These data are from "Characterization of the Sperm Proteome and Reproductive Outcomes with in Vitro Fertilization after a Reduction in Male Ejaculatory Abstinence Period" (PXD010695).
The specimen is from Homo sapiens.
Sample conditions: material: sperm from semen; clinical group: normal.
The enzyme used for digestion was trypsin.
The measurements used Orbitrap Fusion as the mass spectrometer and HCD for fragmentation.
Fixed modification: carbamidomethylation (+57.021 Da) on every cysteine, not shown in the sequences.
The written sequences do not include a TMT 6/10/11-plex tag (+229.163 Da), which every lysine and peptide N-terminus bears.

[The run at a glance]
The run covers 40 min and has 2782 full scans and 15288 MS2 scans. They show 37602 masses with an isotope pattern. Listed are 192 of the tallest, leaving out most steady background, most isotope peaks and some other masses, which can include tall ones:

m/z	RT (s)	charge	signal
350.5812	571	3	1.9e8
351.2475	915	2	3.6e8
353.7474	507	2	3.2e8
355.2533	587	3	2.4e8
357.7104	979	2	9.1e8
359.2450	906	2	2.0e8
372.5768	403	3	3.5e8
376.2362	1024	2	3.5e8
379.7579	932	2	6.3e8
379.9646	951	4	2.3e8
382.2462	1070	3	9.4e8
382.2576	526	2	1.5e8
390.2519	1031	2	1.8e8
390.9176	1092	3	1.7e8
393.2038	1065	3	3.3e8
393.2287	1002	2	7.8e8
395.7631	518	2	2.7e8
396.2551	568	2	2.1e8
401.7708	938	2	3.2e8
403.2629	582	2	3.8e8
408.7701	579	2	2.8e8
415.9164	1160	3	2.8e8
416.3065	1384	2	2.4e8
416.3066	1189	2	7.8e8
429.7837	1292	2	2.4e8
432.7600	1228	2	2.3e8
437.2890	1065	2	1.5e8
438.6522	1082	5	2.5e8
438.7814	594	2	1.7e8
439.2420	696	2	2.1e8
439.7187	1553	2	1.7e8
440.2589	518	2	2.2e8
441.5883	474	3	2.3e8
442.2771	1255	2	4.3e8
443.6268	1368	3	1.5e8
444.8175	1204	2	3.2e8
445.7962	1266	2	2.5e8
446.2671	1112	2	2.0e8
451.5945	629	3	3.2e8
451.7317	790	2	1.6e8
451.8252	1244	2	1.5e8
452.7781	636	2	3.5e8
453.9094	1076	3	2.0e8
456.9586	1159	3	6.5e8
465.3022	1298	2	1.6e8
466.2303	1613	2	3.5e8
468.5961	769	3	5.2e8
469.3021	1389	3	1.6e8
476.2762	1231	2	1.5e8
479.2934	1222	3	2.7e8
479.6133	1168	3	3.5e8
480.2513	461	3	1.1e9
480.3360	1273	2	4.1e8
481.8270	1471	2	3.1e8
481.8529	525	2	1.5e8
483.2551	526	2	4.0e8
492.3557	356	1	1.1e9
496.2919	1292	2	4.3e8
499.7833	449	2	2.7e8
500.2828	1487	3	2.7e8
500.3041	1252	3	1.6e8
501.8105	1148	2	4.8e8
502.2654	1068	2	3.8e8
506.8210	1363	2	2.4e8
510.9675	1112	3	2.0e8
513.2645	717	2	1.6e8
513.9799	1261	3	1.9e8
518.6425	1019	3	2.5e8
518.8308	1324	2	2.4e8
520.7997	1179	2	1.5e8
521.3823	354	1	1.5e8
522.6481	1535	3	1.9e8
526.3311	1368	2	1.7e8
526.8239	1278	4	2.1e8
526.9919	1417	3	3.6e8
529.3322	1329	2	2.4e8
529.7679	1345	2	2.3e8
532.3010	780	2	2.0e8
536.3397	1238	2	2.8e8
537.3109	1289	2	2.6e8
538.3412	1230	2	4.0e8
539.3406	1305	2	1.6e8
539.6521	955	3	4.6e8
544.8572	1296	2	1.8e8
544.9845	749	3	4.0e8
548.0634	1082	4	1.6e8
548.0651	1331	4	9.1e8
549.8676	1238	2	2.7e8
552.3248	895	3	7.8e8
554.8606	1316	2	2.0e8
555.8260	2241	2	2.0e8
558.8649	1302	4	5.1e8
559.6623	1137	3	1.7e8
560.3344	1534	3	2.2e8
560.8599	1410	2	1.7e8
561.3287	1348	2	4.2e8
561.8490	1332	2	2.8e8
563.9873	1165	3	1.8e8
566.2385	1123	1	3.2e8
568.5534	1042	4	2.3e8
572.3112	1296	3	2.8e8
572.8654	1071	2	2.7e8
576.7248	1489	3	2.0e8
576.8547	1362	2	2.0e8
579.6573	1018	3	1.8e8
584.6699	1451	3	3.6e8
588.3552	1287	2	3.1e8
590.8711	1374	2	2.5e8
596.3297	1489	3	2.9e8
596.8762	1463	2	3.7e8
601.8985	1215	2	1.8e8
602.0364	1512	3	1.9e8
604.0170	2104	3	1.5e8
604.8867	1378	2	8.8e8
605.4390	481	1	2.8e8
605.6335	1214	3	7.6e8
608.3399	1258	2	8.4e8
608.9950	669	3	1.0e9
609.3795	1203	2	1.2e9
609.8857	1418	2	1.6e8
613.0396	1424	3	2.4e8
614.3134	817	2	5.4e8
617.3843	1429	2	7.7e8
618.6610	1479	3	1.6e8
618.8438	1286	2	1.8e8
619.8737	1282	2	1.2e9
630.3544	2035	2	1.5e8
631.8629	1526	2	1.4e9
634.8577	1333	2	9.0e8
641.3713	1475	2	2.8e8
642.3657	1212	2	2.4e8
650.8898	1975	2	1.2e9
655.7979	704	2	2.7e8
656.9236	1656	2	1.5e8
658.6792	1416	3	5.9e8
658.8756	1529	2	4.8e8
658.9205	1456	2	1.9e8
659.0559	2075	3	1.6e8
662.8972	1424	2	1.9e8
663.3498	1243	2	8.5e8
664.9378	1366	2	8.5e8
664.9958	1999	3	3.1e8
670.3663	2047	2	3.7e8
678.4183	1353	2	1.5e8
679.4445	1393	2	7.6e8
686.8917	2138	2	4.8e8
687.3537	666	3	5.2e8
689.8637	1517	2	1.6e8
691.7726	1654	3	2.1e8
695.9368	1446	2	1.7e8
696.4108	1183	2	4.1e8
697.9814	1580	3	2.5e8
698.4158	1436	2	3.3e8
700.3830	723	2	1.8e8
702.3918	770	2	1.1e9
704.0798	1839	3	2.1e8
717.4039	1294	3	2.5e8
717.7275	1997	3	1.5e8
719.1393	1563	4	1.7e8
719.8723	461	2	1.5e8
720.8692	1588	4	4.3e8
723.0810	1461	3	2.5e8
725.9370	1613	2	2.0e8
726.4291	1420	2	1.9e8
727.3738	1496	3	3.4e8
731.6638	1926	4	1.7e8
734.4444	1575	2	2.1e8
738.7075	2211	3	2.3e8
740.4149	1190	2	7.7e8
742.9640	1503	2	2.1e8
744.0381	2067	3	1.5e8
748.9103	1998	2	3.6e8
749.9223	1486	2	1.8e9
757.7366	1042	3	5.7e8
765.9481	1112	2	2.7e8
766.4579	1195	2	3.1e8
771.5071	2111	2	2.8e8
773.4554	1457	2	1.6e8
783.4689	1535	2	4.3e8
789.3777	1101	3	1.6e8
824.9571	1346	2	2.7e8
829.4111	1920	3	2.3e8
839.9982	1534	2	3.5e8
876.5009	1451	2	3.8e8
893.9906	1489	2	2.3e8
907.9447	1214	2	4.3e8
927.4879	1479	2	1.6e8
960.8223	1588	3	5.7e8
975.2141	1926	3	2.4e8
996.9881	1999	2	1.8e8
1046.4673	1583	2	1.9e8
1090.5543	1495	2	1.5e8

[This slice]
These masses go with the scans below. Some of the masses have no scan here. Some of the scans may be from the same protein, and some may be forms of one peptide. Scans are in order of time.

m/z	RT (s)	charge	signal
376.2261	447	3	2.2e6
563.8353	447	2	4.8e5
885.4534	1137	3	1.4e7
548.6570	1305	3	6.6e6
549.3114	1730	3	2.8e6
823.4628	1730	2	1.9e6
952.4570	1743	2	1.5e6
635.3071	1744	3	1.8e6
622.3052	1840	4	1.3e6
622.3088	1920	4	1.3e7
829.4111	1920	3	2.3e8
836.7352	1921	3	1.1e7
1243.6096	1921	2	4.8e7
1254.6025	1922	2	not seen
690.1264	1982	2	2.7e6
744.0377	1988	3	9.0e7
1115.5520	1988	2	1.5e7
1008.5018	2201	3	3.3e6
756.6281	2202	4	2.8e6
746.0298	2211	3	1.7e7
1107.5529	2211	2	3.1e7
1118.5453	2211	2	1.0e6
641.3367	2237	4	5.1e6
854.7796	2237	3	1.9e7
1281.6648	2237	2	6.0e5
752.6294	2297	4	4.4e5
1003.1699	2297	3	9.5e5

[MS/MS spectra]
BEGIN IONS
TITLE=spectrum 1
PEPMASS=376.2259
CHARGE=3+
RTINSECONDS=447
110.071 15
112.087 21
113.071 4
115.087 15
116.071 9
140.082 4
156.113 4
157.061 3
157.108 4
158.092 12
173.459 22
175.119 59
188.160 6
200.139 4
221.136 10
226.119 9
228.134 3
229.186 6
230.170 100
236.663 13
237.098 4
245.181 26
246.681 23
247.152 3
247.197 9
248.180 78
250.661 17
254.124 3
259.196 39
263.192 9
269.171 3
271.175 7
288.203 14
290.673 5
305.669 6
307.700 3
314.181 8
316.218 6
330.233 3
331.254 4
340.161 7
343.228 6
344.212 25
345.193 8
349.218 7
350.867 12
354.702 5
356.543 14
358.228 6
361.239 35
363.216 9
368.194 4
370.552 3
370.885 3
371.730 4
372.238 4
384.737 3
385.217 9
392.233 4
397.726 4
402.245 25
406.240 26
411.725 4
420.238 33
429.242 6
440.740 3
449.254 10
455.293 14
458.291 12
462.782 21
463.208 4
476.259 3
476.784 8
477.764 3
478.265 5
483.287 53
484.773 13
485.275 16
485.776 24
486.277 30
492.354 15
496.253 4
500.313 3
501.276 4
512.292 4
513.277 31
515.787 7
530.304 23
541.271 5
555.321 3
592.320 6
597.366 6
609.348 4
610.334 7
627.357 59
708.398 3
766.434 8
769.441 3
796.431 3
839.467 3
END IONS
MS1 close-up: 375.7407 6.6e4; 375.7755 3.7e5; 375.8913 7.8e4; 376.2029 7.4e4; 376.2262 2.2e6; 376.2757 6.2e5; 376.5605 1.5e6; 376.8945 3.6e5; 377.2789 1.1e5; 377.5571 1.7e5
Peak identities:
- y1, 175.119
- y2, 288.203
- y3, 402.245
- y4, 530.304
- y5, 627.357
- y5^2+, 314.181
- y6^2+, 392.233
- b1, 344.212
- b2, 500.313
- b2^2+, 250.661
- b3, 597.366
- b4^2+, 363.216
- b5, 839.467
- b5^2+, 420.238
- b6^2+, 476.784
- y1-H2O, 157.108
- y1-NH3, 158.092
- y2-NH3, 271.175
- y3-NH3, 385.217
- y4-H2O, 512.292
- y4-NH3, 513.277
- y5-NH3, 610.334
- y5-NH3^2+, 305.669
- y6-NH3, 766.434
- b2-NH3, 483.287
- b3-NH3^2+, 290.673
- b4-NH3, 708.398
- b4-NH3^2+, 354.702
- b5-NH3^2+, 411.725
- a1, 316.218
- precursor-NH3^3+, 370.552
- internal PQN, 340.161
- Imm-R-NH3, 112.087
- tag ion, 230.170
- precursor-NH3^3+ 13C, 370.885
Candidates:
1. NRPQNLR, secure, 99%
Protein: A-kinase anchor protein 4 (AKAP4, Q5JQC9)

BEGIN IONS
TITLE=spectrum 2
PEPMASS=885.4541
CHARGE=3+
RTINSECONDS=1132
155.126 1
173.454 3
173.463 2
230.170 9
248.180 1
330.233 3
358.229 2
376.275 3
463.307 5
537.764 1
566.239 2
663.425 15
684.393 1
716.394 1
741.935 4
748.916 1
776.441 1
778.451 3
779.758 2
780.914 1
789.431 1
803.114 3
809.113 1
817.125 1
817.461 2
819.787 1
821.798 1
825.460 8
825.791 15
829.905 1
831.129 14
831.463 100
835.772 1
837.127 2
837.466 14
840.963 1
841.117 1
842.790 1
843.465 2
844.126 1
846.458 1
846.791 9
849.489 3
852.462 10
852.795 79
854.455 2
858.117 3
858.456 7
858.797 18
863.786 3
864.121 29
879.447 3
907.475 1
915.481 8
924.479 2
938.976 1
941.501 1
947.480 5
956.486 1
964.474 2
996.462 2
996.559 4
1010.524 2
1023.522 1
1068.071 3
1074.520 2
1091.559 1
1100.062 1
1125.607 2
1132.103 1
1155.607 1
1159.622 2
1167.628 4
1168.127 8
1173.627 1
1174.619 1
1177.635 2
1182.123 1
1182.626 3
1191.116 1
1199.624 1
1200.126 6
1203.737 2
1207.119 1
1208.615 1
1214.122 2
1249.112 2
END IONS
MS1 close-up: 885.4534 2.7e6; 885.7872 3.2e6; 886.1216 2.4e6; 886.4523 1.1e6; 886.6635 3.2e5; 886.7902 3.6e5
Peak identities:
- y1, 376.275
- y2, 463.307
- y4, 663.425
- y5, 778.451
- y6, 849.489
- y7, 996.559
- y8, 1125.607
- y9^2+, 741.935
- b1, 358.229
- b9^2+, 829.905
- b12^2+, 996.462
- y10-H3PO4^2+, 776.441
- y11-H3PO4^2+, 840.963
- y13-NH3^2+, 1023.522
- b5-H2O, 858.456
- b6-CH4SO, 941.501
- b7-H3PO4, 1074.520
- b7-H3PO4^2+, 537.764
- b8-H3PO4^2+, 716.394
- b9-H3PO4^2+, 780.914
- b10-H3PO4^2+, 854.455
- b12-H3PO4^2+, 947.480
- a1, 330.233
- precursor-H3PO4^3+, 852.795
- precursor-CH4SO^3+, 864.121
- precursor-H2O^3+, 879.447
- tag ion, 230.170
Candidates:
1. QM(ox)SQRES(ph)KEFADSISK, favoured, 80%
2. QM(ox)S(ph)QRESKEFADSISK, outside chance, 15%
Localization is not certain.
Protein: A-kinase anchor protein 4 (AKAP4, Q5JQC9)

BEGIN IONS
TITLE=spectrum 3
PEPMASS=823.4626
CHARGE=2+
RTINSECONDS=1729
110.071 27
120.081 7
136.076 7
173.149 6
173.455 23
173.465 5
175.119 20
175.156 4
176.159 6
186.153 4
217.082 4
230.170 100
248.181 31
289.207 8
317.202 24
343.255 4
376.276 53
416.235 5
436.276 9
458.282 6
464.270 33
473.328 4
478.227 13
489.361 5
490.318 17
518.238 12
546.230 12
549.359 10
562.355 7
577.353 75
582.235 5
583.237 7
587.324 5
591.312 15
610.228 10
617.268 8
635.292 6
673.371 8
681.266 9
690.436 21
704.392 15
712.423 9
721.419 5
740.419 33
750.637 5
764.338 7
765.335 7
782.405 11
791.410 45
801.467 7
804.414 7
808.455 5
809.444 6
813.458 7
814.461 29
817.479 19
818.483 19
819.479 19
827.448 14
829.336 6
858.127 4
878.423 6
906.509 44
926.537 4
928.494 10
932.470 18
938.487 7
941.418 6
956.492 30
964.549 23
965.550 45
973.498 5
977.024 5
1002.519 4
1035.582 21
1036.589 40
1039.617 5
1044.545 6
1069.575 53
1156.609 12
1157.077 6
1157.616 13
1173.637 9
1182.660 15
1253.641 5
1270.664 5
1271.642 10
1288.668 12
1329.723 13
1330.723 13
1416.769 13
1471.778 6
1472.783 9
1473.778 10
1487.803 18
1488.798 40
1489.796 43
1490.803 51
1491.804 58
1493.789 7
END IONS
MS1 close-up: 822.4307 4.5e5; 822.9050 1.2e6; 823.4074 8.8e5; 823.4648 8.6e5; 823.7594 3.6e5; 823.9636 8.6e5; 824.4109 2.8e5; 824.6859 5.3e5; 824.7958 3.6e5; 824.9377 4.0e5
Peak identities:
- y1, 376.276
- y2, 490.318
- y4, 690.436
- y5, 819.479
- y6, 906.509
- y8, 1182.660
- y9, 1329.723
- b1, 317.202
- b2, 464.270
- b3, 577.353
- b4, 740.419
- b5, 827.448
- b6, 956.492
- b7, 1069.575
- b8, 1156.609
- b9, 1270.664
- y5-H2O, 801.467
- b5-H2O, 809.444
- b6-H2O, 938.487
- a1, 289.207
- a2, 436.276
- a3, 549.359
- a4, 712.423
- a6, 928.494
- precursor-H2O^2+, 814.461
- Imm-F, 120.081
- Imm-Y, 136.076
- tag ion, 230.170
- b8 13C, 1157.616
- y9 13C, 1330.723
Candidates:
1. SFLYSELSNK, secure, 99%
Protein: A-kinase anchor protein 4 (AKAP4, Q5JQC9)

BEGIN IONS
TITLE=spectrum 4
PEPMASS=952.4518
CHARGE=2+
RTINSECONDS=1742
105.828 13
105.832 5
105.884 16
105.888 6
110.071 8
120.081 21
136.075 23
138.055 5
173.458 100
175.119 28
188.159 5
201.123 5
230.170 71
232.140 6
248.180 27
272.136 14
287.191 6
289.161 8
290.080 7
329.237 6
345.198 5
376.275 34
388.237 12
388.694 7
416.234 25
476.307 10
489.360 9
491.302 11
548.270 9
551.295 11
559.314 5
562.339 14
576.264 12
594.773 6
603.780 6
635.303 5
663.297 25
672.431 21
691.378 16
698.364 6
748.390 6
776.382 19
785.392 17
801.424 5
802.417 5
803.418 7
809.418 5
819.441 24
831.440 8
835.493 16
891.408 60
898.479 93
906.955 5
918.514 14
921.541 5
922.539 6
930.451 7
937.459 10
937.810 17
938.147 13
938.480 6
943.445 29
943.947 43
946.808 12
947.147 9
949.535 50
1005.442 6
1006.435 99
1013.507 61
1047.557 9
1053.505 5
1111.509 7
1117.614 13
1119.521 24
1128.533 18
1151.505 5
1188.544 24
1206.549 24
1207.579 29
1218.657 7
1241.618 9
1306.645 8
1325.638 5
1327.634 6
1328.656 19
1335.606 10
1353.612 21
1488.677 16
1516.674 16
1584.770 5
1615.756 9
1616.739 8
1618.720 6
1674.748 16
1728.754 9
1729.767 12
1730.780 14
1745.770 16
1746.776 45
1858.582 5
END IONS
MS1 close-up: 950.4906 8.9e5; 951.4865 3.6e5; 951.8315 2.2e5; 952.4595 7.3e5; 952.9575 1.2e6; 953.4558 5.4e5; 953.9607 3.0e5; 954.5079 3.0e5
Peak identities:
- y1, 175.119
- y2, 289.161
- y4, 551.295
- y5, 698.364
- y6, 785.392
- y7, 898.479
- y8, 1013.507
- y9, 1128.533
- y10, 1241.618
- y11, 1328.656
- y12, 1488.677
- b1, 287.191
- b2, 416.234
- b3, 576.264
- b4, 663.297
- b5, 776.382
- b6, 891.408
- b7, 1006.435
- b8, 1119.521
- b9, 1206.549
- b10, 1353.612
- b11, 1516.674
- b12, 1615.756
- y2-NH3, 272.136
- y9-NH3, 1111.509
- b9-H2O, 1188.544
- b10-H2O, 1335.606
- a3, 548.270
- a4, 635.303
- a5, 748.390
- precursor-H2O^2+, 943.445
- precursor-NH3^2+, 943.947
- internal SI, 201.123
- internal EC, 290.080
- Imm-F, 120.081
- Imm-Y, 136.075
- tag ion, 230.170
Candidates:
1. GECSIDDLSFYVNR, secure, 99%
Protein: A-kinase anchor protein 4 (AKAP4, Q5JQC9)

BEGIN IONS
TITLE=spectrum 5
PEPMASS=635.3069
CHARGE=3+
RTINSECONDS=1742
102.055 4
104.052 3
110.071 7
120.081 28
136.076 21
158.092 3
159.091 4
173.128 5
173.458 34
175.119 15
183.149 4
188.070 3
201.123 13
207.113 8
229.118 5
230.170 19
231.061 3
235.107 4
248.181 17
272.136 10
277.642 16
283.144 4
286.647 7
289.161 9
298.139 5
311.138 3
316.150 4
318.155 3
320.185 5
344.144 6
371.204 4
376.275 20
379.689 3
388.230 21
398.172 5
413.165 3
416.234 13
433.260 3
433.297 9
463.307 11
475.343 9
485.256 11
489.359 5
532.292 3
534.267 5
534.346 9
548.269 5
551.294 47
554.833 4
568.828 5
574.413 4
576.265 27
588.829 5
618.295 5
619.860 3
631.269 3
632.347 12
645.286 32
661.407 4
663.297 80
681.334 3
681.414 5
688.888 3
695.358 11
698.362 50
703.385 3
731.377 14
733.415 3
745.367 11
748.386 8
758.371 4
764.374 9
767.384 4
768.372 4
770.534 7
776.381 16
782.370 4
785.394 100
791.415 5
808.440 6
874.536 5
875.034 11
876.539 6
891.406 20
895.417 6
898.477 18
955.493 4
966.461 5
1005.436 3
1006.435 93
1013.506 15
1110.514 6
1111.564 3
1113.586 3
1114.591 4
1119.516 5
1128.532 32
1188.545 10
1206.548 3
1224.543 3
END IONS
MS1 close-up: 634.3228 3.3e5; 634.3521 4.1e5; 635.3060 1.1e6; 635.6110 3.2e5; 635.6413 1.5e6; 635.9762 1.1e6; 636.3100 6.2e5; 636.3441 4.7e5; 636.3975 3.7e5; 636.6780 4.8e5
Same neutral mass as scan 4, in a different charge state and at about the same time. Recurring here: that scan's y1, y2, y4, y5, y6, y7, y8 and y9.
Peak identities:
- y1, 175.119
- y2, 289.161
- y3, 388.230
- y4, 551.294
- y5, 698.362
- y6, 785.394
- y7, 898.477
- y8, 1013.506
- y9, 1128.532
- b2, 416.234
- b3, 576.265
- b4, 663.297
- b5, 776.381
- b6, 891.406
- b7, 1006.435
- b8, 1119.516
- b9, 1206.548
- y1-NH3, 158.092
- y2-NH3, 272.136
- y3-NH3, 371.204
- y4-NH3, 534.267
- y5-NH3, 681.334
- y6-H2O, 767.384
- y6-NH3, 768.372
- y9-H2O, 1110.514
- b4-H2O, 645.286
- b5-H2O, 758.371
- b9-H2O, 1188.545
- a3, 548.269
- a5, 748.386
- internal SI-CO, 173.128
- internal SI, 201.123
- internal SF-CO, 207.113
- internal ID, 229.118
- internal DD, 231.061
- internal SF, 235.107
- internal FY-CO, 283.144
- internal SID-H2O, 298.139
- internal FY, 311.138
- internal SID, 316.150
- internal IDD, 344.144
- internal SFY, 398.172
- Imm-E, 102.055
- Imm-F, 120.081
- Imm-Y, 136.076
- tag ion, 230.170
Candidates:
1. GECSIDDLSFYVNR, secure, 99%
Protein: A-kinase anchor protein 4 (AKAP4, Q5JQC9)

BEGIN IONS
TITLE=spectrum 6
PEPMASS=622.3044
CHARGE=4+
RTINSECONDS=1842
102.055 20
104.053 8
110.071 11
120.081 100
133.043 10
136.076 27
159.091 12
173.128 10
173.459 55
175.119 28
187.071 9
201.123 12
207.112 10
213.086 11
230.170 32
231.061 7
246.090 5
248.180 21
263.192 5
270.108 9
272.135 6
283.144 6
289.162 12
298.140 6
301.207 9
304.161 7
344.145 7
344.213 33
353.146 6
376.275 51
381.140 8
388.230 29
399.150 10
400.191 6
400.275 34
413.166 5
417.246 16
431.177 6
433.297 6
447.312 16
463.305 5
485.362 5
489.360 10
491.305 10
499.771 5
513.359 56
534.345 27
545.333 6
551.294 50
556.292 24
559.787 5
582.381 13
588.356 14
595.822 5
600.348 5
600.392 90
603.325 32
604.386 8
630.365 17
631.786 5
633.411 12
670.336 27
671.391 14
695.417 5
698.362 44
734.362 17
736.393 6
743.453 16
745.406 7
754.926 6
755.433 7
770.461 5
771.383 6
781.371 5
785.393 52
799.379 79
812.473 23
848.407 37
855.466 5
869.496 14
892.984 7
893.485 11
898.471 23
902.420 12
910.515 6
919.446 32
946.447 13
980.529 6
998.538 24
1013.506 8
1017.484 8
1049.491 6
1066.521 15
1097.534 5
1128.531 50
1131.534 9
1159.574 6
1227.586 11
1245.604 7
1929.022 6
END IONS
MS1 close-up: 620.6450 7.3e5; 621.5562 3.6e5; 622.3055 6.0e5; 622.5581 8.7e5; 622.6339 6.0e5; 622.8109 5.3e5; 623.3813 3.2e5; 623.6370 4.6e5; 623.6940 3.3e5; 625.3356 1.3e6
Compared with scan 5, this peptide measures about 582.29 Da heavier. The peaks in common include scan 5's y2, y3, y4, y5, y6, y7, y8 and y9. Moved by the same mass: that scan's b2 to 998.538 (b8 here), b4 to 1245.604 (b10 here).
Peak identities:
- y1, 175.119
- y2, 289.162
- y3, 388.230
- y4, 551.294
- y5, 698.362
- y6, 785.393
- y7, 898.471
- y8, 1013.506
- y9, 1128.531
- b1, 301.207
- b2, 400.275
- b3, 513.359
- b4, 600.392
- b6, 812.473
- b7, 869.496
- b8, 998.538
- b10, 1245.604
- y2-NH3, 272.135
- b4-H2O, 582.381
- b8-H2O, 980.529
- b10-H2O, 1227.586
- a3, 485.362
- internal IS-CO, 173.128
- internal GE, 187.071
- internal IS, 201.123
- internal PD, 213.086
- internal DD, 231.061
- internal PDG, 270.108
- internal IDD, 344.145
- internal PDGE, 399.150
- internal SIDD, 431.177
- Imm-E, 102.055
- Imm-F, 120.081
- Imm-C(cam), 133.043
- Imm-Y, 136.076
- tag ion, 230.170
Candidates:
1. AVISPDGECSIDDLSFYVNR, secure, 99%
Protein: A-kinase anchor protein 4 (AKAP4, Q5JQC9)

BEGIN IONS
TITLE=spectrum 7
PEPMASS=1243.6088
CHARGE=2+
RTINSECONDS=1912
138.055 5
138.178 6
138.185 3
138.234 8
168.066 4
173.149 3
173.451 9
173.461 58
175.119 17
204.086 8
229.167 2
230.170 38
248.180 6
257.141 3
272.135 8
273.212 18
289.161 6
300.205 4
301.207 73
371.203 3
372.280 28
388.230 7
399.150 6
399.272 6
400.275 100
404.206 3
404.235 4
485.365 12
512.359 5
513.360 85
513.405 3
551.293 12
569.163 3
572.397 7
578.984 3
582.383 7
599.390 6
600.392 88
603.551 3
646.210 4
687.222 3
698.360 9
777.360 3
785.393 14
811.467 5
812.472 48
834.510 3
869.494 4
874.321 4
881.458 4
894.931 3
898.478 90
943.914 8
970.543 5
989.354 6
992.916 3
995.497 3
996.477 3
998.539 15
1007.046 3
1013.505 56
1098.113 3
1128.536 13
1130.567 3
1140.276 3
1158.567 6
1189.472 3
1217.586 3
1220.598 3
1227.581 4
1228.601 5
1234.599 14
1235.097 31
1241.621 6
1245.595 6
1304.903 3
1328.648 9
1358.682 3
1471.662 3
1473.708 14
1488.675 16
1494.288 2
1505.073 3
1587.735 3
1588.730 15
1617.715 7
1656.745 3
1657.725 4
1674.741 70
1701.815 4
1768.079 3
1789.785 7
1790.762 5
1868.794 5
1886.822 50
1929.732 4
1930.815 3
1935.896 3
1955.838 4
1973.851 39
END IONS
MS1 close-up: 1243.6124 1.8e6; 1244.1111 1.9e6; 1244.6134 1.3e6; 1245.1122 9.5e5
The same neutral mass as scan 6, in a different charge state. Shared peaks include scan 6's y2, y3, y4, y5, y6, y7, y8 and y9.
Peak identities:
- y1, 175.119
- y2, 289.161
- y3, 388.230
- y4, 551.293
- y5, 698.360
- y6, 785.393
- y7, 898.478
- y8, 1013.505
- y9, 1128.536
- y10, 1241.621
- y11, 1328.648
- y12, 1488.675
- y13, 1617.715
- y14, 1674.741
- y16, 1886.822
- y16^2+, 943.914
- y17, 1973.851
- b1, 301.207
- b2, 400.275
- b3, 513.360
- b4, 600.392
- b6, 812.472
- b7, 869.494
- b8, 998.539
- b9, 1158.567
- b10, 1245.595
- b11, 1358.682
- b12, 1473.708
- b13, 1588.730
- b14, 1701.815
- y2-NH3, 272.135
- y3-NH3, 371.203
- y7-NH3, 881.458
- y8-H2O, 995.497
- y8-NH3, 996.477
- y12-NH3, 1471.662
- y14-H2O, 1656.745
- y14-NH3, 1657.725
- y17-H2O, 1955.838
- b4-H2O, 582.383
- b10-H2O, 1227.581
- a1, 273.212
- a2, 372.280
- a3, 485.365
- a4, 572.397
- a8, 970.543
- a9, 1130.567
- precursor-H2O^2+, 1234.599
- precursor-NH3^2+, 1235.097
- internal PDGE, 399.150
- internal PDGECS, 646.210
- tag ion, 230.170
Candidates:
1. AVISPDGECSIDDLSFYVNR, secure, 99%
Protein: A-kinase anchor protein 4 (AKAP4, Q5JQC9)

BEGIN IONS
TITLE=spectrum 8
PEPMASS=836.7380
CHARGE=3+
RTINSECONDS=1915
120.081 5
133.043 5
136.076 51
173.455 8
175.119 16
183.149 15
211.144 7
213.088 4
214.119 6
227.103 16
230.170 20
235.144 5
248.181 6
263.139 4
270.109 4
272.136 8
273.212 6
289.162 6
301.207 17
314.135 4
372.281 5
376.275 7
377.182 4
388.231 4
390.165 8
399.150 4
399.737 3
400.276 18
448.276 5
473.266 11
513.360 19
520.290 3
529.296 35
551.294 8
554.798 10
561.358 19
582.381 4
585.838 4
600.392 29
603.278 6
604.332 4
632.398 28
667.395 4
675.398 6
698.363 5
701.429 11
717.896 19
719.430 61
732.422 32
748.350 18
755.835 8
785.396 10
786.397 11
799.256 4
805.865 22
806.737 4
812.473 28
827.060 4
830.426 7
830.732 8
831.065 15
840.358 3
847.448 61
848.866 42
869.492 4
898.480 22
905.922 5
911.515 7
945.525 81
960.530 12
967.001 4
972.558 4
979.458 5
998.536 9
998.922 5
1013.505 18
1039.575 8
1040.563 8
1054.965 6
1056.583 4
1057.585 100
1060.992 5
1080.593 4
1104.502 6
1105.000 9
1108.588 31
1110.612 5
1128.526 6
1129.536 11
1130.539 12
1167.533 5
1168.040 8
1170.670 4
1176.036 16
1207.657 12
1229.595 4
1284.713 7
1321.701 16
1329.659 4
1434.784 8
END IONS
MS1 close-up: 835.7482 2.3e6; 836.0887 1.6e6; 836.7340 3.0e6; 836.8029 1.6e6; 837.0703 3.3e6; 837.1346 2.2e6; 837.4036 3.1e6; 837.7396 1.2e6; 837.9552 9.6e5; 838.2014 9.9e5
Relative to scan 7, this peptide measures about 21.99 Da heavier. Recurring here: scan 7's y1, y2, y3, y4, y5, y6, y7 and y8.
Peak identities:
- y1, 175.119
- y2, 289.162
- y3, 388.231
- y4, 551.294
- y5, 698.363
- y6, 785.396
- y7, 898.480
- y8, 1013.505
- y12^2+, 755.835
- y14^2+, 848.866
- y18^2+, 1054.965
- y19^2+, 1104.502
- b1, 301.207
- b2, 400.276
- b3, 513.360
- b4, 600.392
- b6, 812.473
- b7, 869.492
- b8, 998.536
- y2-NH3, 272.136
- y14-NH3^2+, 840.358
- b4-H2O, 582.381
- a1, 273.212
- a2, 372.281
- precursor-H2O^3+, 830.732
- precursor-NH3^3+, 831.065
- internal PDG, 270.109
- internal YVN, 377.182
- internal PDGE, 399.150
- Imm-F, 120.081
- Imm-C(cam), 133.043
- Imm-Y, 136.076
- tag ion, 230.170
- y19^2+ 13C, 1105.000
Candidates:
1. AVISPDGECSIDDLSFYVNR + a sodium ion in place of a proton (+21.982 Da) (site open), probable, 90%
Protein: A-kinase anchor protein 4 (AKAP4, Q5JQC9)

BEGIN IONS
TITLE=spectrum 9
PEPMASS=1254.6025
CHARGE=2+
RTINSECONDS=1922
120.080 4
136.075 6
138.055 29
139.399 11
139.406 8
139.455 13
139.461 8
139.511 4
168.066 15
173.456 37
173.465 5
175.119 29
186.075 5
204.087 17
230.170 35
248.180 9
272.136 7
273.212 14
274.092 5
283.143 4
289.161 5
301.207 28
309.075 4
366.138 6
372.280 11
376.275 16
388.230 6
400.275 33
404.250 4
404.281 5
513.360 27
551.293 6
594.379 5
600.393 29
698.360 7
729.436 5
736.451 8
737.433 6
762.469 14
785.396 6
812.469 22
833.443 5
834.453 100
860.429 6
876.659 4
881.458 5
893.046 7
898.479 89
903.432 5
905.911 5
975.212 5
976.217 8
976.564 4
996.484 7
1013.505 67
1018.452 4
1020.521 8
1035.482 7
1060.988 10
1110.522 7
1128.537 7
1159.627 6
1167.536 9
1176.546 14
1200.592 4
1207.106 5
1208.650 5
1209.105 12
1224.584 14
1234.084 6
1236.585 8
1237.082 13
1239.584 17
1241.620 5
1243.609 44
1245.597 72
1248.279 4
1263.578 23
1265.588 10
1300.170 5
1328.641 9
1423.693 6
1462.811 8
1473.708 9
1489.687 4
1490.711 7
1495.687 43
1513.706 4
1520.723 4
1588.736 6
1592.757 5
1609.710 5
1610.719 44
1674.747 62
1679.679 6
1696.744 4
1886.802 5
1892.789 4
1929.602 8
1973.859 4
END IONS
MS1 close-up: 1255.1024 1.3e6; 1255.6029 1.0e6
The same neutral mass as scan 8, in a different charge state and at about the same time. A modification may sit on another residue here, which would move the fragments between the two sites. The peaks in common include scan 8's y1, y2, y3, y4, y5, y6, y7 and y8.
Peak identities:
- y1, 175.119
- y2, 289.161
- y3, 388.230
- y4, 551.293
- y5, 698.360
- y6, 785.396
- y7, 898.479
- y8, 1013.505
- y9, 1128.537
- y10, 1241.620
- y11, 1328.641
- y14, 1674.747
- b1, 301.207
- b2, 400.275
- b3, 513.360
- b4, 600.393
- b6, 834.453
- b8, 1020.521
- b12, 1495.687
- b13, 1610.719
- y2-NH3, 272.136
- y7-NH3, 881.458
- y8-NH3, 996.484
- y9-H2O, 1110.522
- y10-NH3, 1224.584
- a1, 273.212
- a2, 372.280
- precursor-H2O^2+, 1245.597
- Imm-F, 120.080
- Imm-Y, 136.075
- tag ion, 230.170
Candidates:
1. AVISPDGECSIDDLSFYVNR plus a sodium ion in place of a proton (+21.982 Da), site not determined, probable, 90%
Protein: A-kinase anchor protein 4 (AKAP4, Q5JQC9)

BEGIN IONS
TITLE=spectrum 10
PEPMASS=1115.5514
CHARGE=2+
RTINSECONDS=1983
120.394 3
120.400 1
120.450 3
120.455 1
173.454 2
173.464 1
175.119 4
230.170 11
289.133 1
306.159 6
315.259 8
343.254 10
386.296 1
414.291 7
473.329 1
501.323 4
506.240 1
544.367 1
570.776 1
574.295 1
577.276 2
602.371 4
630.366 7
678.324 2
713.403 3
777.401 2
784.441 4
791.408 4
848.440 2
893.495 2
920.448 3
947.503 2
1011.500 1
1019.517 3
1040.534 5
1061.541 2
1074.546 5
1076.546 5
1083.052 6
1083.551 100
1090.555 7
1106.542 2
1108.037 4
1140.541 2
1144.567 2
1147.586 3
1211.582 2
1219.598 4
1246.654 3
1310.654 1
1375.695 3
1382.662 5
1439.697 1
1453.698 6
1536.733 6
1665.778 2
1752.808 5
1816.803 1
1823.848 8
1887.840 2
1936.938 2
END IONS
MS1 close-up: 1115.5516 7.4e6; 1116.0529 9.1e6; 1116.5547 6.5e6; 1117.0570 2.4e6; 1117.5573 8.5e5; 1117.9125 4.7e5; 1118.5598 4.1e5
Peak identities:
- y1, 175.119
- y2, 306.159
- y4, 506.240
- y5, 577.276
- y6, 678.324
- y7, 791.408
- y8, 920.448
- y9, 1019.517
- y10, 1090.555
- y11, 1219.598
- y12, 1382.662
- y13, 1453.698
- y16, 1816.803
- y17, 1887.840
- b1, 343.254
- b2, 414.291
- b3, 501.323
- b4, 630.366
- b5, 777.401
- b6, 848.440
- b7, 1011.500
- b8, 1140.541
- b9, 1211.582
- b10, 1310.654
- b11, 1439.697
- y2-NH3, 289.133
- y14-CH4SO, 1536.733
- y15-CH4SO, 1665.778
- y16-CH4SO, 1752.808
- y17-CH4SO, 1823.848
- b5-CH4SO, 713.403
- b6-CH4SO, 784.441
- b7-CH4SO, 947.503
- b8-CH4SO, 1076.546
- b9-CH4SO, 1147.586
- b10-CH4SO, 1246.654
- b11-CH4SO, 1375.695
- a1, 315.259
- a2, 386.296
- a3, 473.329
- a4, 602.371
- precursor-CH4SO^2+, 1083.551
- precursor-H2O^2+, 1106.542
- tag ion, 230.170
Candidates:
1. IASEM(ox)AYEAVELTAAEMR, secure, 99%
Protein: A-kinase anchor protein 4 (AKAP4, Q5JQC9)

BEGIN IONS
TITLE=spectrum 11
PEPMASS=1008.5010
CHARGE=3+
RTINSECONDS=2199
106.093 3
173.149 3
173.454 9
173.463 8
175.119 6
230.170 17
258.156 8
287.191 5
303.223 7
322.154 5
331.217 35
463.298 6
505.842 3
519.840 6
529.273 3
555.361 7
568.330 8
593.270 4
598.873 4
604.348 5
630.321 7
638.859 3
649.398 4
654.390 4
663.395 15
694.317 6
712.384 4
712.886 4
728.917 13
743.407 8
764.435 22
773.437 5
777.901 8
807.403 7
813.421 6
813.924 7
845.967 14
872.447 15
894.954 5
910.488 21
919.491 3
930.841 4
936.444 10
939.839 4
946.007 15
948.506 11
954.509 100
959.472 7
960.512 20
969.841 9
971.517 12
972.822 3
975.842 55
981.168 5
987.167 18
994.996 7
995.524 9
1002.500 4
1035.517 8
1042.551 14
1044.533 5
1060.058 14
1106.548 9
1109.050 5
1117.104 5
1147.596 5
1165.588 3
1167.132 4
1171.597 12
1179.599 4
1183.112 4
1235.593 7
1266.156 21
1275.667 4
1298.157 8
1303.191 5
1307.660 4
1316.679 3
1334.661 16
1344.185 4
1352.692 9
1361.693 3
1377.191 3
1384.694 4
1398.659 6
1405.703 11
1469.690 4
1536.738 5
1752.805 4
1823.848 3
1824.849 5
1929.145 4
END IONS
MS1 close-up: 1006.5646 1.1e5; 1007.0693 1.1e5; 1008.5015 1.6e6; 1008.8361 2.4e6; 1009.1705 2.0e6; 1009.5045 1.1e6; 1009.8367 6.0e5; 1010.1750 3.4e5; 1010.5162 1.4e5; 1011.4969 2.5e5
Peak identities:
- y1, 175.119
- y2, 322.154
- y5, 593.270
- y6, 694.317
- y7, 807.403
- y8, 936.444
- y9, 1035.517
- y10, 1106.548
- y11, 1235.593
- y12, 1398.659
- y13, 1469.690
- y19^2+, 1179.599
- b1, 331.217
- b7^2+, 604.348
- b9^2+, 712.384
- b10^2+, 777.901
- b11^2+, 813.421
- b12^2+, 894.954
- b13^2+, 959.472
- b14^2+, 994.996
- b15^2+, 1044.533
- b16^2+, 1109.050
- b17^2+, 1165.588
- y2-CH4SO, 258.156
- y5-CH4SO, 529.273
- y6-CH4SO, 630.321
- y7-CH4SO, 743.407
- y8-CH4SO, 872.447
- y9-CH4SO, 971.517
- y10-CH4SO, 1042.551
- y11-CH4SO, 1171.597
- y12-CH4SO, 1334.661
- y13-CH4SO, 1405.703
- y14-CH4SO, 1536.738
- y16-CH4SO, 1752.805
- y17-CH4SO, 1823.848
- y19-CH4SO^2+, 1147.596
- y22-H3PO4^2+, 1298.157
- b4-H3PO4, 568.330
- b5-H3PO4^2+, 463.298
- b6-H3PO4^2+, 519.840
- b7-H3PO4^2+, 555.361
- b8-H3PO4^2+, 598.873
- b8-H2O^2+, 638.859
- b9-H3PO4^2+, 663.395
- b10-H3PO4^2+, 728.917
- b11-H3PO4^2+, 764.435
- b12-H3PO4^2+, 845.967
- b13-H3PO4^2+, 910.488
- b14-H3PO4^2+, 946.007
- b16-H3PO4^2+, 1060.058
- b18-H3PO4^2+, 1167.132
- a1, 303.223
- precursor-H3PO4^3+, 975.842
- precursor-CH4SO^3+, 987.167
- precursor-H2O^3+, 1002.500
- tag ion, 230.170
- b9^2+ 13C, 712.886
- b11^2+ 13C, 813.924
- y17-CH4SO 13C, 1824.849
Candidates:
1. TPAS(ph)KIASEMAYEAVELTAAEM(ox)R, probable, 95%
Protein: A-kinase anchor protein 4 (AKAP4, Q5JQC9)

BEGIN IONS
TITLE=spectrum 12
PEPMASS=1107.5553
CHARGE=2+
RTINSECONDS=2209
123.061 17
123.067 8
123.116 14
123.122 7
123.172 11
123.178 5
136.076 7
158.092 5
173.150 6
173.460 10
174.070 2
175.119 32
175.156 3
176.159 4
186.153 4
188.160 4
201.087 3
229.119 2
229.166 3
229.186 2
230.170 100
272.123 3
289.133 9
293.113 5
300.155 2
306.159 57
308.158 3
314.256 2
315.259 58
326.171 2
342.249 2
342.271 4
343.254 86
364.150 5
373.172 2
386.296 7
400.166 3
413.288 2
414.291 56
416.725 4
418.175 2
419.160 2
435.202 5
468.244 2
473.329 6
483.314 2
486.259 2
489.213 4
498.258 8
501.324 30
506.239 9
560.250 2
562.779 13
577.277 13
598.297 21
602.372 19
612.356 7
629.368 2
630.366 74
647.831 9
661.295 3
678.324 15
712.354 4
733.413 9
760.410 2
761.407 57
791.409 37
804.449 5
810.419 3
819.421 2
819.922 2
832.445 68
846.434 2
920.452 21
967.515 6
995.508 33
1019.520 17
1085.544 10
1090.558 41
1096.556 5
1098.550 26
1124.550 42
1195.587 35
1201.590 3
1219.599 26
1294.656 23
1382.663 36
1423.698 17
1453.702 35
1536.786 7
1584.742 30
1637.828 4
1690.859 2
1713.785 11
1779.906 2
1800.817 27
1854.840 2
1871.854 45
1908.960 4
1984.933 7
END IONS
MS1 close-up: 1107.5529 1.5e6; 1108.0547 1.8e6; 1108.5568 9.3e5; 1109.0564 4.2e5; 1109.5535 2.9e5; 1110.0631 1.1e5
Compared with scan 10, this peptide measures about 15.99 Da lighter. The peaks in common include that scan's y6, y7, y8, y9, y10, y11, y12 and y13. Moved by the same mass: scan 10's b5 to 761.407, b6 to 832.445, b7 to 995.508, b8 to 1124.550, b9 to 1195.587.
Peak identities:
- y1, 175.119
- y2, 306.159
- y3, 435.202
- y4, 506.239
- y5, 577.277
- y6, 678.324
- y7, 791.409
- y8, 920.452
- y9, 1019.520
- y10, 1090.558
- y11, 1219.599
- y12, 1382.663
- y13, 1453.702
- y14, 1584.742
- y15, 1713.785
- y16, 1800.817
- y17, 1871.854
- b1, 343.254
- b2, 414.291
- b3, 501.324
- b4, 630.366
- b5, 761.407
- b6, 832.445
- b7, 995.508
- b8, 1124.550
- b9, 1195.587
- b10, 1294.656
- b11, 1423.698
- b12, 1536.786
- b13, 1637.828
- b15, 1779.906
- b16, 1908.960
- y1-NH3, 158.092
- y2-NH3, 289.133
- y3-NH3, 418.175
- y4-NH3, 489.213
- y5-NH3, 560.250
- y6-NH3, 661.295
- y11-H2O, 1201.590
- y17-NH3, 1854.840
- b3-H2O, 483.314
- b4-H2O, 612.356
- b14-H2O, 1690.859
- a1, 315.259
- a2, 386.296
- a3, 473.329
- a4, 602.372
- a5, 733.413
- a6, 804.449
- a7, 967.515
- a8, 1096.556
- precursor-H2O^2+, 1098.550
- internal EA, 201.087
- internal VE, 229.119
- internal AAE, 272.123
- internal YE, 293.113
- internal EAV, 300.155
- internal AYE, 364.150
- internal TAAE, 373.172
- internal ASEM, 419.160
- Imm-Y, 136.076
- tag ion, 230.170
Candidates:
1. IASEMAYEAVELTAAEMR, secure, 99%
Protein: A-kinase anchor protein 4 (AKAP4, Q5JQC9)

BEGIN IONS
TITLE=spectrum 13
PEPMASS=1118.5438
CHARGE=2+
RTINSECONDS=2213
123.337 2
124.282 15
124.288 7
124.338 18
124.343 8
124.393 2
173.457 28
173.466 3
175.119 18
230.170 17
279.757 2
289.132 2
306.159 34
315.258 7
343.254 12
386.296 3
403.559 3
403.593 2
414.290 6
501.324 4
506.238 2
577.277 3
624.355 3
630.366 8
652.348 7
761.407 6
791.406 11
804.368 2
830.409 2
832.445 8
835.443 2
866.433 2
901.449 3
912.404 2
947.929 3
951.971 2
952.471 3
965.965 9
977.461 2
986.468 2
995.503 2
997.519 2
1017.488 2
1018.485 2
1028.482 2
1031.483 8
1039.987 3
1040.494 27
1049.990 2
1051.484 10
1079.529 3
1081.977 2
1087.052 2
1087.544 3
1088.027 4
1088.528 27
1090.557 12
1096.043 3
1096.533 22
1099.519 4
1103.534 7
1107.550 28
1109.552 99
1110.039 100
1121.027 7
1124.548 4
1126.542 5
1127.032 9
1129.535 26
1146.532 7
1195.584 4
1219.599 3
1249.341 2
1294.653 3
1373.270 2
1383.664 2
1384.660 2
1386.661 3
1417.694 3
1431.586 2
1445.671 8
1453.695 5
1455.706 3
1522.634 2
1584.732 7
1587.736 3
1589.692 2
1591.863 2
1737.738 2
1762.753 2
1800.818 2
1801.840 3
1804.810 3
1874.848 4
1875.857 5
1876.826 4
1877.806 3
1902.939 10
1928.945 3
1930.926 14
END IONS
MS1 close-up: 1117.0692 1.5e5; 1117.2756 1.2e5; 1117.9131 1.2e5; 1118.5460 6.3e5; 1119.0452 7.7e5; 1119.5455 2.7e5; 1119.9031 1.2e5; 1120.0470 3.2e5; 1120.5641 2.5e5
Compared with scan 12, the neutral mass is about 21.98 Da heavier. Recurring here: that scan's y2, y4, y5, y7, y10, y11, y13 and y14. Shifted by that mass: that scan's b4 to 652.348, b7 to 1017.488, b8 to 1146.532, b11 to 1445.671, b16 to 1930.926.
Peak identities:
- y1, 175.119
- y2, 306.159
- y4, 506.238
- y5, 577.277
- y7, 791.406
- y10, 1090.557
- y11, 1219.599
- y13, 1453.695
- y14, 1584.732
- b1, 343.254
- b2, 414.290
- b3, 501.324
- b4, 652.348
- b7, 1017.488
- b8, 1146.532
- b11, 1445.671
- b16, 1930.926
- y2-NH3, 289.132
- a1, 315.258
- a2, 386.296
- a4, 624.355
- a16, 1902.939
- precursor-NH3^2+, 1110.039
- tag ion, 230.170
- b7 13C, 1018.485
Candidates:
1. IASEMAYEAVELTAAEMR with a sodium ion in place of a proton (+21.982 Da); the site is not settled, probable, 90%
Protein: A-kinase anchor protein 4 (AKAP4, Q5JQC9)

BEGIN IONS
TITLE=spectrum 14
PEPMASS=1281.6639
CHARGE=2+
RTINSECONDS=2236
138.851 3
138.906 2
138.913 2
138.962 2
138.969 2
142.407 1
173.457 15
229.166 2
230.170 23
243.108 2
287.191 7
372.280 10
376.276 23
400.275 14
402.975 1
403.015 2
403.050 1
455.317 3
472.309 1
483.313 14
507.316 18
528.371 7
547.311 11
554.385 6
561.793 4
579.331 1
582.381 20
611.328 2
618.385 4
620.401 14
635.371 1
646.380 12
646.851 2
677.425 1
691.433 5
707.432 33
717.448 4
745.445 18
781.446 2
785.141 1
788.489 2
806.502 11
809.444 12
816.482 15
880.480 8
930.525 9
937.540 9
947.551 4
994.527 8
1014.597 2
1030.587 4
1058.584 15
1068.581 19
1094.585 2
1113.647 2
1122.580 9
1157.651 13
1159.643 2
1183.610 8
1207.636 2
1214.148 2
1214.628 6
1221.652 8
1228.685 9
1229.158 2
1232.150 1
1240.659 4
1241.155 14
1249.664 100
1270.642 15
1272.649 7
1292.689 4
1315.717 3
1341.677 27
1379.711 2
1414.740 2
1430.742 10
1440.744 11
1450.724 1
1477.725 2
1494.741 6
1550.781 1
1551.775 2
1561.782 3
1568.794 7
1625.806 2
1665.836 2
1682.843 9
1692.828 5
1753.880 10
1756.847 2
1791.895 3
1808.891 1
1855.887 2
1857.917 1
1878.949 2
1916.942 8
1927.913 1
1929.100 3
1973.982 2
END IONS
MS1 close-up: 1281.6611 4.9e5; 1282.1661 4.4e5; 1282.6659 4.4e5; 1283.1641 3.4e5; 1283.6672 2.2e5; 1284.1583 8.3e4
Peak identities:
- y1, 376.276
- y2, 507.316
- y3, 620.401
- y4, 707.432
- y5, 806.502
- y6, 937.540
- y7, 1068.581
- y8, 1183.610
- y9, 1270.642
- y10, 1341.677
- y11, 1440.744
- y12, 1568.794
- y13, 1682.843
- y14, 1753.880
- y15, 1916.942
- b1, 287.191
- b2, 400.275
- b3, 547.311
- b4, 646.380
- b5, 809.444
- b6, 880.480
- b7, 994.527
- b8, 1122.580
- b9, 1221.652
- b10, 1292.689
- b11, 1379.711
- b12, 1494.741
- b15, 1855.887
- y5-H2O, 788.489
- y12-H2O, 1550.781
- y12-NH3, 1551.775
- y13-NH3, 1665.836
- b3-CH4SO, 483.313
- b4-CH4SO, 582.381
- b5-CH4SO, 745.445
- b6-CH4SO, 816.482
- b7-CH4SO, 930.525
- b8-CH4SO, 1058.584
- b9-CH4SO, 1157.651
- b10-CH4SO, 1228.685
- b11-CH4SO, 1315.717
- b12-CH4SO, 1430.742
- b12-NH3, 1477.725
- b13-CH4SO, 1561.782
- b14-CH4SO, 1692.828
- b15-CH4SO, 1791.895
- a2, 372.280
- a4, 618.385
- a5, 781.446
- a8, 1094.585
- precursor-CH4SO^2+, 1249.664
- precursor-H2O^2+, 1272.649
- internal NQ, 243.108
- tag ion, 230.170
Candidates:
1. GLM(ox)VYANQVASDMMVSLMK, secure, 99%
Protein: A-kinase anchor protein 4 (AKAP4, Q5JQC9)

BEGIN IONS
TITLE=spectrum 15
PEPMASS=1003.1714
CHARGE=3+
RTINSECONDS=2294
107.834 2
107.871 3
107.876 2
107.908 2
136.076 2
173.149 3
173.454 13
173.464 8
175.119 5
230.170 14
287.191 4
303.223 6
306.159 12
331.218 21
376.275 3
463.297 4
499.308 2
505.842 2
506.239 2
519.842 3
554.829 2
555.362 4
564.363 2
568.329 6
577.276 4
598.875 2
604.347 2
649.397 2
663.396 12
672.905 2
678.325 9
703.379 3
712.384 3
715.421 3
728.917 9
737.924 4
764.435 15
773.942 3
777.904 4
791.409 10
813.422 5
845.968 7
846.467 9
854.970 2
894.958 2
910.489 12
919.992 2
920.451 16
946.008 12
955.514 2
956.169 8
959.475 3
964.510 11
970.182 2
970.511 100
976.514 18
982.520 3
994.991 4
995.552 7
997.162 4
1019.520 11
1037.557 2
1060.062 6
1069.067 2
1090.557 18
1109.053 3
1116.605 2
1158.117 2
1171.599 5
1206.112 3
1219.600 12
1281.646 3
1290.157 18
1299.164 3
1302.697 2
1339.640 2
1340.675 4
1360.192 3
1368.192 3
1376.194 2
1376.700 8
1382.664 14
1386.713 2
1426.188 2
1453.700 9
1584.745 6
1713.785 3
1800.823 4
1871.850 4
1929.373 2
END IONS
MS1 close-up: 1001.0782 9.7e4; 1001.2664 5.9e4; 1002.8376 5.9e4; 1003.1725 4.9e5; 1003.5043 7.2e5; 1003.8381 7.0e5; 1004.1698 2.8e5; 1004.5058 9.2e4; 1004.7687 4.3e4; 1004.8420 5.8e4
Against scan 11, this peptide measures about 15.99 Da lighter. Shared peaks include scan 11's b9^2+, b10^2+, b11^2+, b12^2+, b13^2+, b14^2+, b16^2+ and y1. Moved by the same mass: scan 11's y2 to 306.159, y5 to 577.276, y6 to 678.325, y7 to 791.409, y8 to 920.451.
Peak identities:
- y1, 175.119
- y2, 306.159
- y4, 506.239
- y5, 577.276
- y6, 678.325
- y7, 791.409
- y8, 920.451
- y9, 1019.520
- y10, 1090.557
- y11, 1219.600
- y12, 1382.664
- y13, 1453.700
- y14, 1584.745
- y15, 1713.785
- y16, 1800.823
- y17, 1871.850
- y19^2+, 1171.599
- b1, 331.218
- b3, 499.308
- b7^2+, 604.347
- b9^2+, 712.384
- b10^2+, 777.904
- b11^2+, 813.422
- b12^2+, 894.958
- b13^2+, 959.475
- b14^2+, 994.991
- b16^2+, 1109.053
- y20-H3PO4^2+, 1206.112
- y22-H3PO4^2+, 1290.157
- b4-H3PO4, 568.329
- b5-H3PO4^2+, 463.297
- b6-H3PO4^2+, 519.842
- b7-H3PO4^2+, 555.362
- b8-H3PO4^2+, 598.875
- b9-H3PO4^2+, 663.396
- b9-H2O^2+, 703.379
- b10-H3PO4^2+, 728.917
- b11-H3PO4^2+, 764.435
- b12-H3PO4^2+, 845.968
- b13-H3PO4^2+, 910.489
- b14-H3PO4^2+, 946.008
- b16-H3PO4^2+, 1060.062
- b17-H3PO4^2+, 1116.605
- b21-H3PO4^2+, 1302.697
- a1, 303.223
- precursor-H3PO4^3+, 970.511
- precursor-H2O^3+, 997.162
- Imm-Y, 136.076
- tag ion, 230.170
- b12-H3PO4^2+ 13C, 846.467
Candidates:
1. TPAS(ph)KIASEMAYEAVELTAAEMR, secure, 99%
Protein: A-kinase anchor protein 4 (AKAP4, Q5JQC9)

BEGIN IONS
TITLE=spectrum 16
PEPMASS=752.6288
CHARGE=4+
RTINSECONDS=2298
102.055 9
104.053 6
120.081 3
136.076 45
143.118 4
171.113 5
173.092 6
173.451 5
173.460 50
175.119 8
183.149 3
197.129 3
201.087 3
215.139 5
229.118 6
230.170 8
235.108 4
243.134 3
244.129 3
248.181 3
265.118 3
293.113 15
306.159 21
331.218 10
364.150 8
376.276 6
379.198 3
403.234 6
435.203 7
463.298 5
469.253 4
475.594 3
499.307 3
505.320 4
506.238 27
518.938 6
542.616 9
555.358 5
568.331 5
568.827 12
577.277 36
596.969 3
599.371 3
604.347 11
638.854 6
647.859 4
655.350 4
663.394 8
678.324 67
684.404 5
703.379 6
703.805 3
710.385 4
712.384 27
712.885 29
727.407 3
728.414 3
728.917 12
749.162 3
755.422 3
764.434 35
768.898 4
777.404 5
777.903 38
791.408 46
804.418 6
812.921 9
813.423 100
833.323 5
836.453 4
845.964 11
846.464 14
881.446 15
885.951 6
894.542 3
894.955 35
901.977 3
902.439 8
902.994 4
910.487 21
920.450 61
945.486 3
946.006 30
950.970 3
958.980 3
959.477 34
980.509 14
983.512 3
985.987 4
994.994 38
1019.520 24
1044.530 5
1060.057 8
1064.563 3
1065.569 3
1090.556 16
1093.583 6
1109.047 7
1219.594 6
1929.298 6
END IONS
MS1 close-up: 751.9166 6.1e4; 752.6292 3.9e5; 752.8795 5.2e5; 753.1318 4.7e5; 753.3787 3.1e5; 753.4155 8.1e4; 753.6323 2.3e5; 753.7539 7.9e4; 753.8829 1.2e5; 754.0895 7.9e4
The same neutral mass as scan 15, in a different charge state and at about the same time. The peaks in common include scan 15's y4, y5, y6, y7, y8, y9, y10 and y11.
Peak identities:
- y1, 175.119
- y2, 306.159
- y3, 435.203
- y4, 506.238
- y5, 577.277
- y6, 678.324
- y7, 791.408
- y8, 920.450
- y9, 1019.520
- y10, 1090.556
- y11, 1219.594
- b1, 331.218
- b3, 499.307
- b6^2+, 568.827
- b7^2+, 604.347
- b8^2+, 647.859
- b9^2+, 712.384
- b10^2+, 777.903
- b11^2+, 813.423
- b12^2+, 894.955
- b13^2+, 959.477
- b14^2+, 994.994
- b15^2+, 1044.530
- b16^2+, 1109.047
- y8-H2O, 902.439
- b4-H3PO4, 568.331
- b5-H3PO4^2+, 463.298
- b7-H3PO4^2+, 555.358
- b8-H2O^2+, 638.854
- b9-H3PO4^2+, 663.394
- b9-H2O^2+, 703.379
- b10-H3PO4^2+, 728.917
- b10-H2O^2+, 768.898
- b11-H3PO4^2+, 764.434
- b11-H2O^2+, 804.418
- b12-H3PO4^2+, 845.964
- b12-H2O^2+, 885.951
- b13-H3PO4^2+, 910.487
- b13-NH3^2+, 950.970
- b14-H3PO4^2+, 946.006
- b14-H2O^2+, 985.987
- b16-H3PO4^2+, 1060.057
- internal AV-CO, 143.118
- internal AV, 171.113
- internal TA, 173.092
- internal LT-H2O, 197.129
- internal EA, 201.087
- internal LT, 215.139
- internal VE, 229.118
- internal AY, 235.108
- internal EL, 243.134
- internal TAA, 244.129
- internal YE-CO, 265.118
- internal YE, 293.113
- internal AYE, 364.150
- Imm-E, 102.055
- Imm-M, 104.053
- Imm-Y, 136.076
- tag ion, 230.170
- b9^2+ 13C, 712.885
- b12-H3PO4^2+ 13C, 846.464
Candidates:
1. TPAS(ph)KIASEMAYEAVELTAAEMR, secure, 98%
Protein: A-kinase anchor protein 4 (AKAP4, Q5JQC9)

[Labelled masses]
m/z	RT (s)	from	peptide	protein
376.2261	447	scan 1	NRPQNLR	AKAP4
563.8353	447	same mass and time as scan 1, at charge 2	NRPQNLR	AKAP4
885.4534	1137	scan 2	QM(ox)SQRES(ph)KEFADSISK (site uncertain)	AKAP4
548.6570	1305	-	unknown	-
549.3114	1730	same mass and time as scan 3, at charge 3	SFLYSELSNK	AKAP4
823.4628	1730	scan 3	SFLYSELSNK	AKAP4
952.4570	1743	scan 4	GECSIDDLSFYVNR	AKAP4
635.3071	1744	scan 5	GECSIDDLSFYVNR	AKAP4
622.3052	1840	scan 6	AVISPDGECSIDDLSFYVNR	AKAP4
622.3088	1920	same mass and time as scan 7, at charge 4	AVISPDGECSIDDLSFYVNR	AKAP4
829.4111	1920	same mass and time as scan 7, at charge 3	AVISPDGECSIDDLSFYVNR	AKAP4
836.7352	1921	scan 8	AVISPDGECSIDDLSFYVNR and a sodium ion in place of a proton (+21.982 Da), position not fixed by the fragments	AKAP4
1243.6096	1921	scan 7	AVISPDGECSIDDLSFYVNR	AKAP4
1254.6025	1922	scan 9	AVISPDGECSIDDLSFYVNR with a sodium ion in place of a proton (+21.982 Da); the site is not settled	AKAP4
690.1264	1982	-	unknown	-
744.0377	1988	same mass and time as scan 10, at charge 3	IASEM(ox)AYEAVELTAAEMR	AKAP4
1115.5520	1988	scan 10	IASEM(ox)AYEAVELTAAEMR	AKAP4
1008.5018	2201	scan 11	TPAS(ph)KIASEMAYEAVELTAAEM(ox)R	AKAP4
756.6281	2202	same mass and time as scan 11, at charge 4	TPAS(ph)KIASEMAYEAVELTAAEM(ox)R	AKAP4
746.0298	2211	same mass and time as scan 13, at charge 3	IASEMAYEAVELTAAEMR plus a sodium ion in place of a proton (+21.982 Da), site not determined	AKAP4
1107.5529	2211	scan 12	IASEMAYEAVELTAAEMR	AKAP4
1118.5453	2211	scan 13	IASEMAYEAVELTAAEMR, carrying a sodium ion in place of a proton (+21.982 Da) at an undetermined site	AKAP4
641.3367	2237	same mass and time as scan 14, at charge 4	GLM(ox)VYANQVASDMMVSLMK	AKAP4
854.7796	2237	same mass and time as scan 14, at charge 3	GLM(ox)VYANQVASDMMVSLMK	AKAP4
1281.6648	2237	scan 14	GLM(ox)VYANQVASDMMVSLMK	AKAP4
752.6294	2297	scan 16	TPAS(ph)KIASEMAYEAVELTAAEMR	AKAP4
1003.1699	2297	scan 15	TPAS(ph)KIASEMAYEAVELTAAEMR	AKAP4

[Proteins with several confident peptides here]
- Scans 1, 2, 3, 4, 5, 6, 7, 8, 9, 10, 11, 12, 13, 14, 15 and 16: 8 peptides of A-kinase anchor protein 4 (AKAP4, Q5JQC9). These scans cover residues 170-176, 204-223, 265-287, 300-309 and 316-350 of its 854 residues.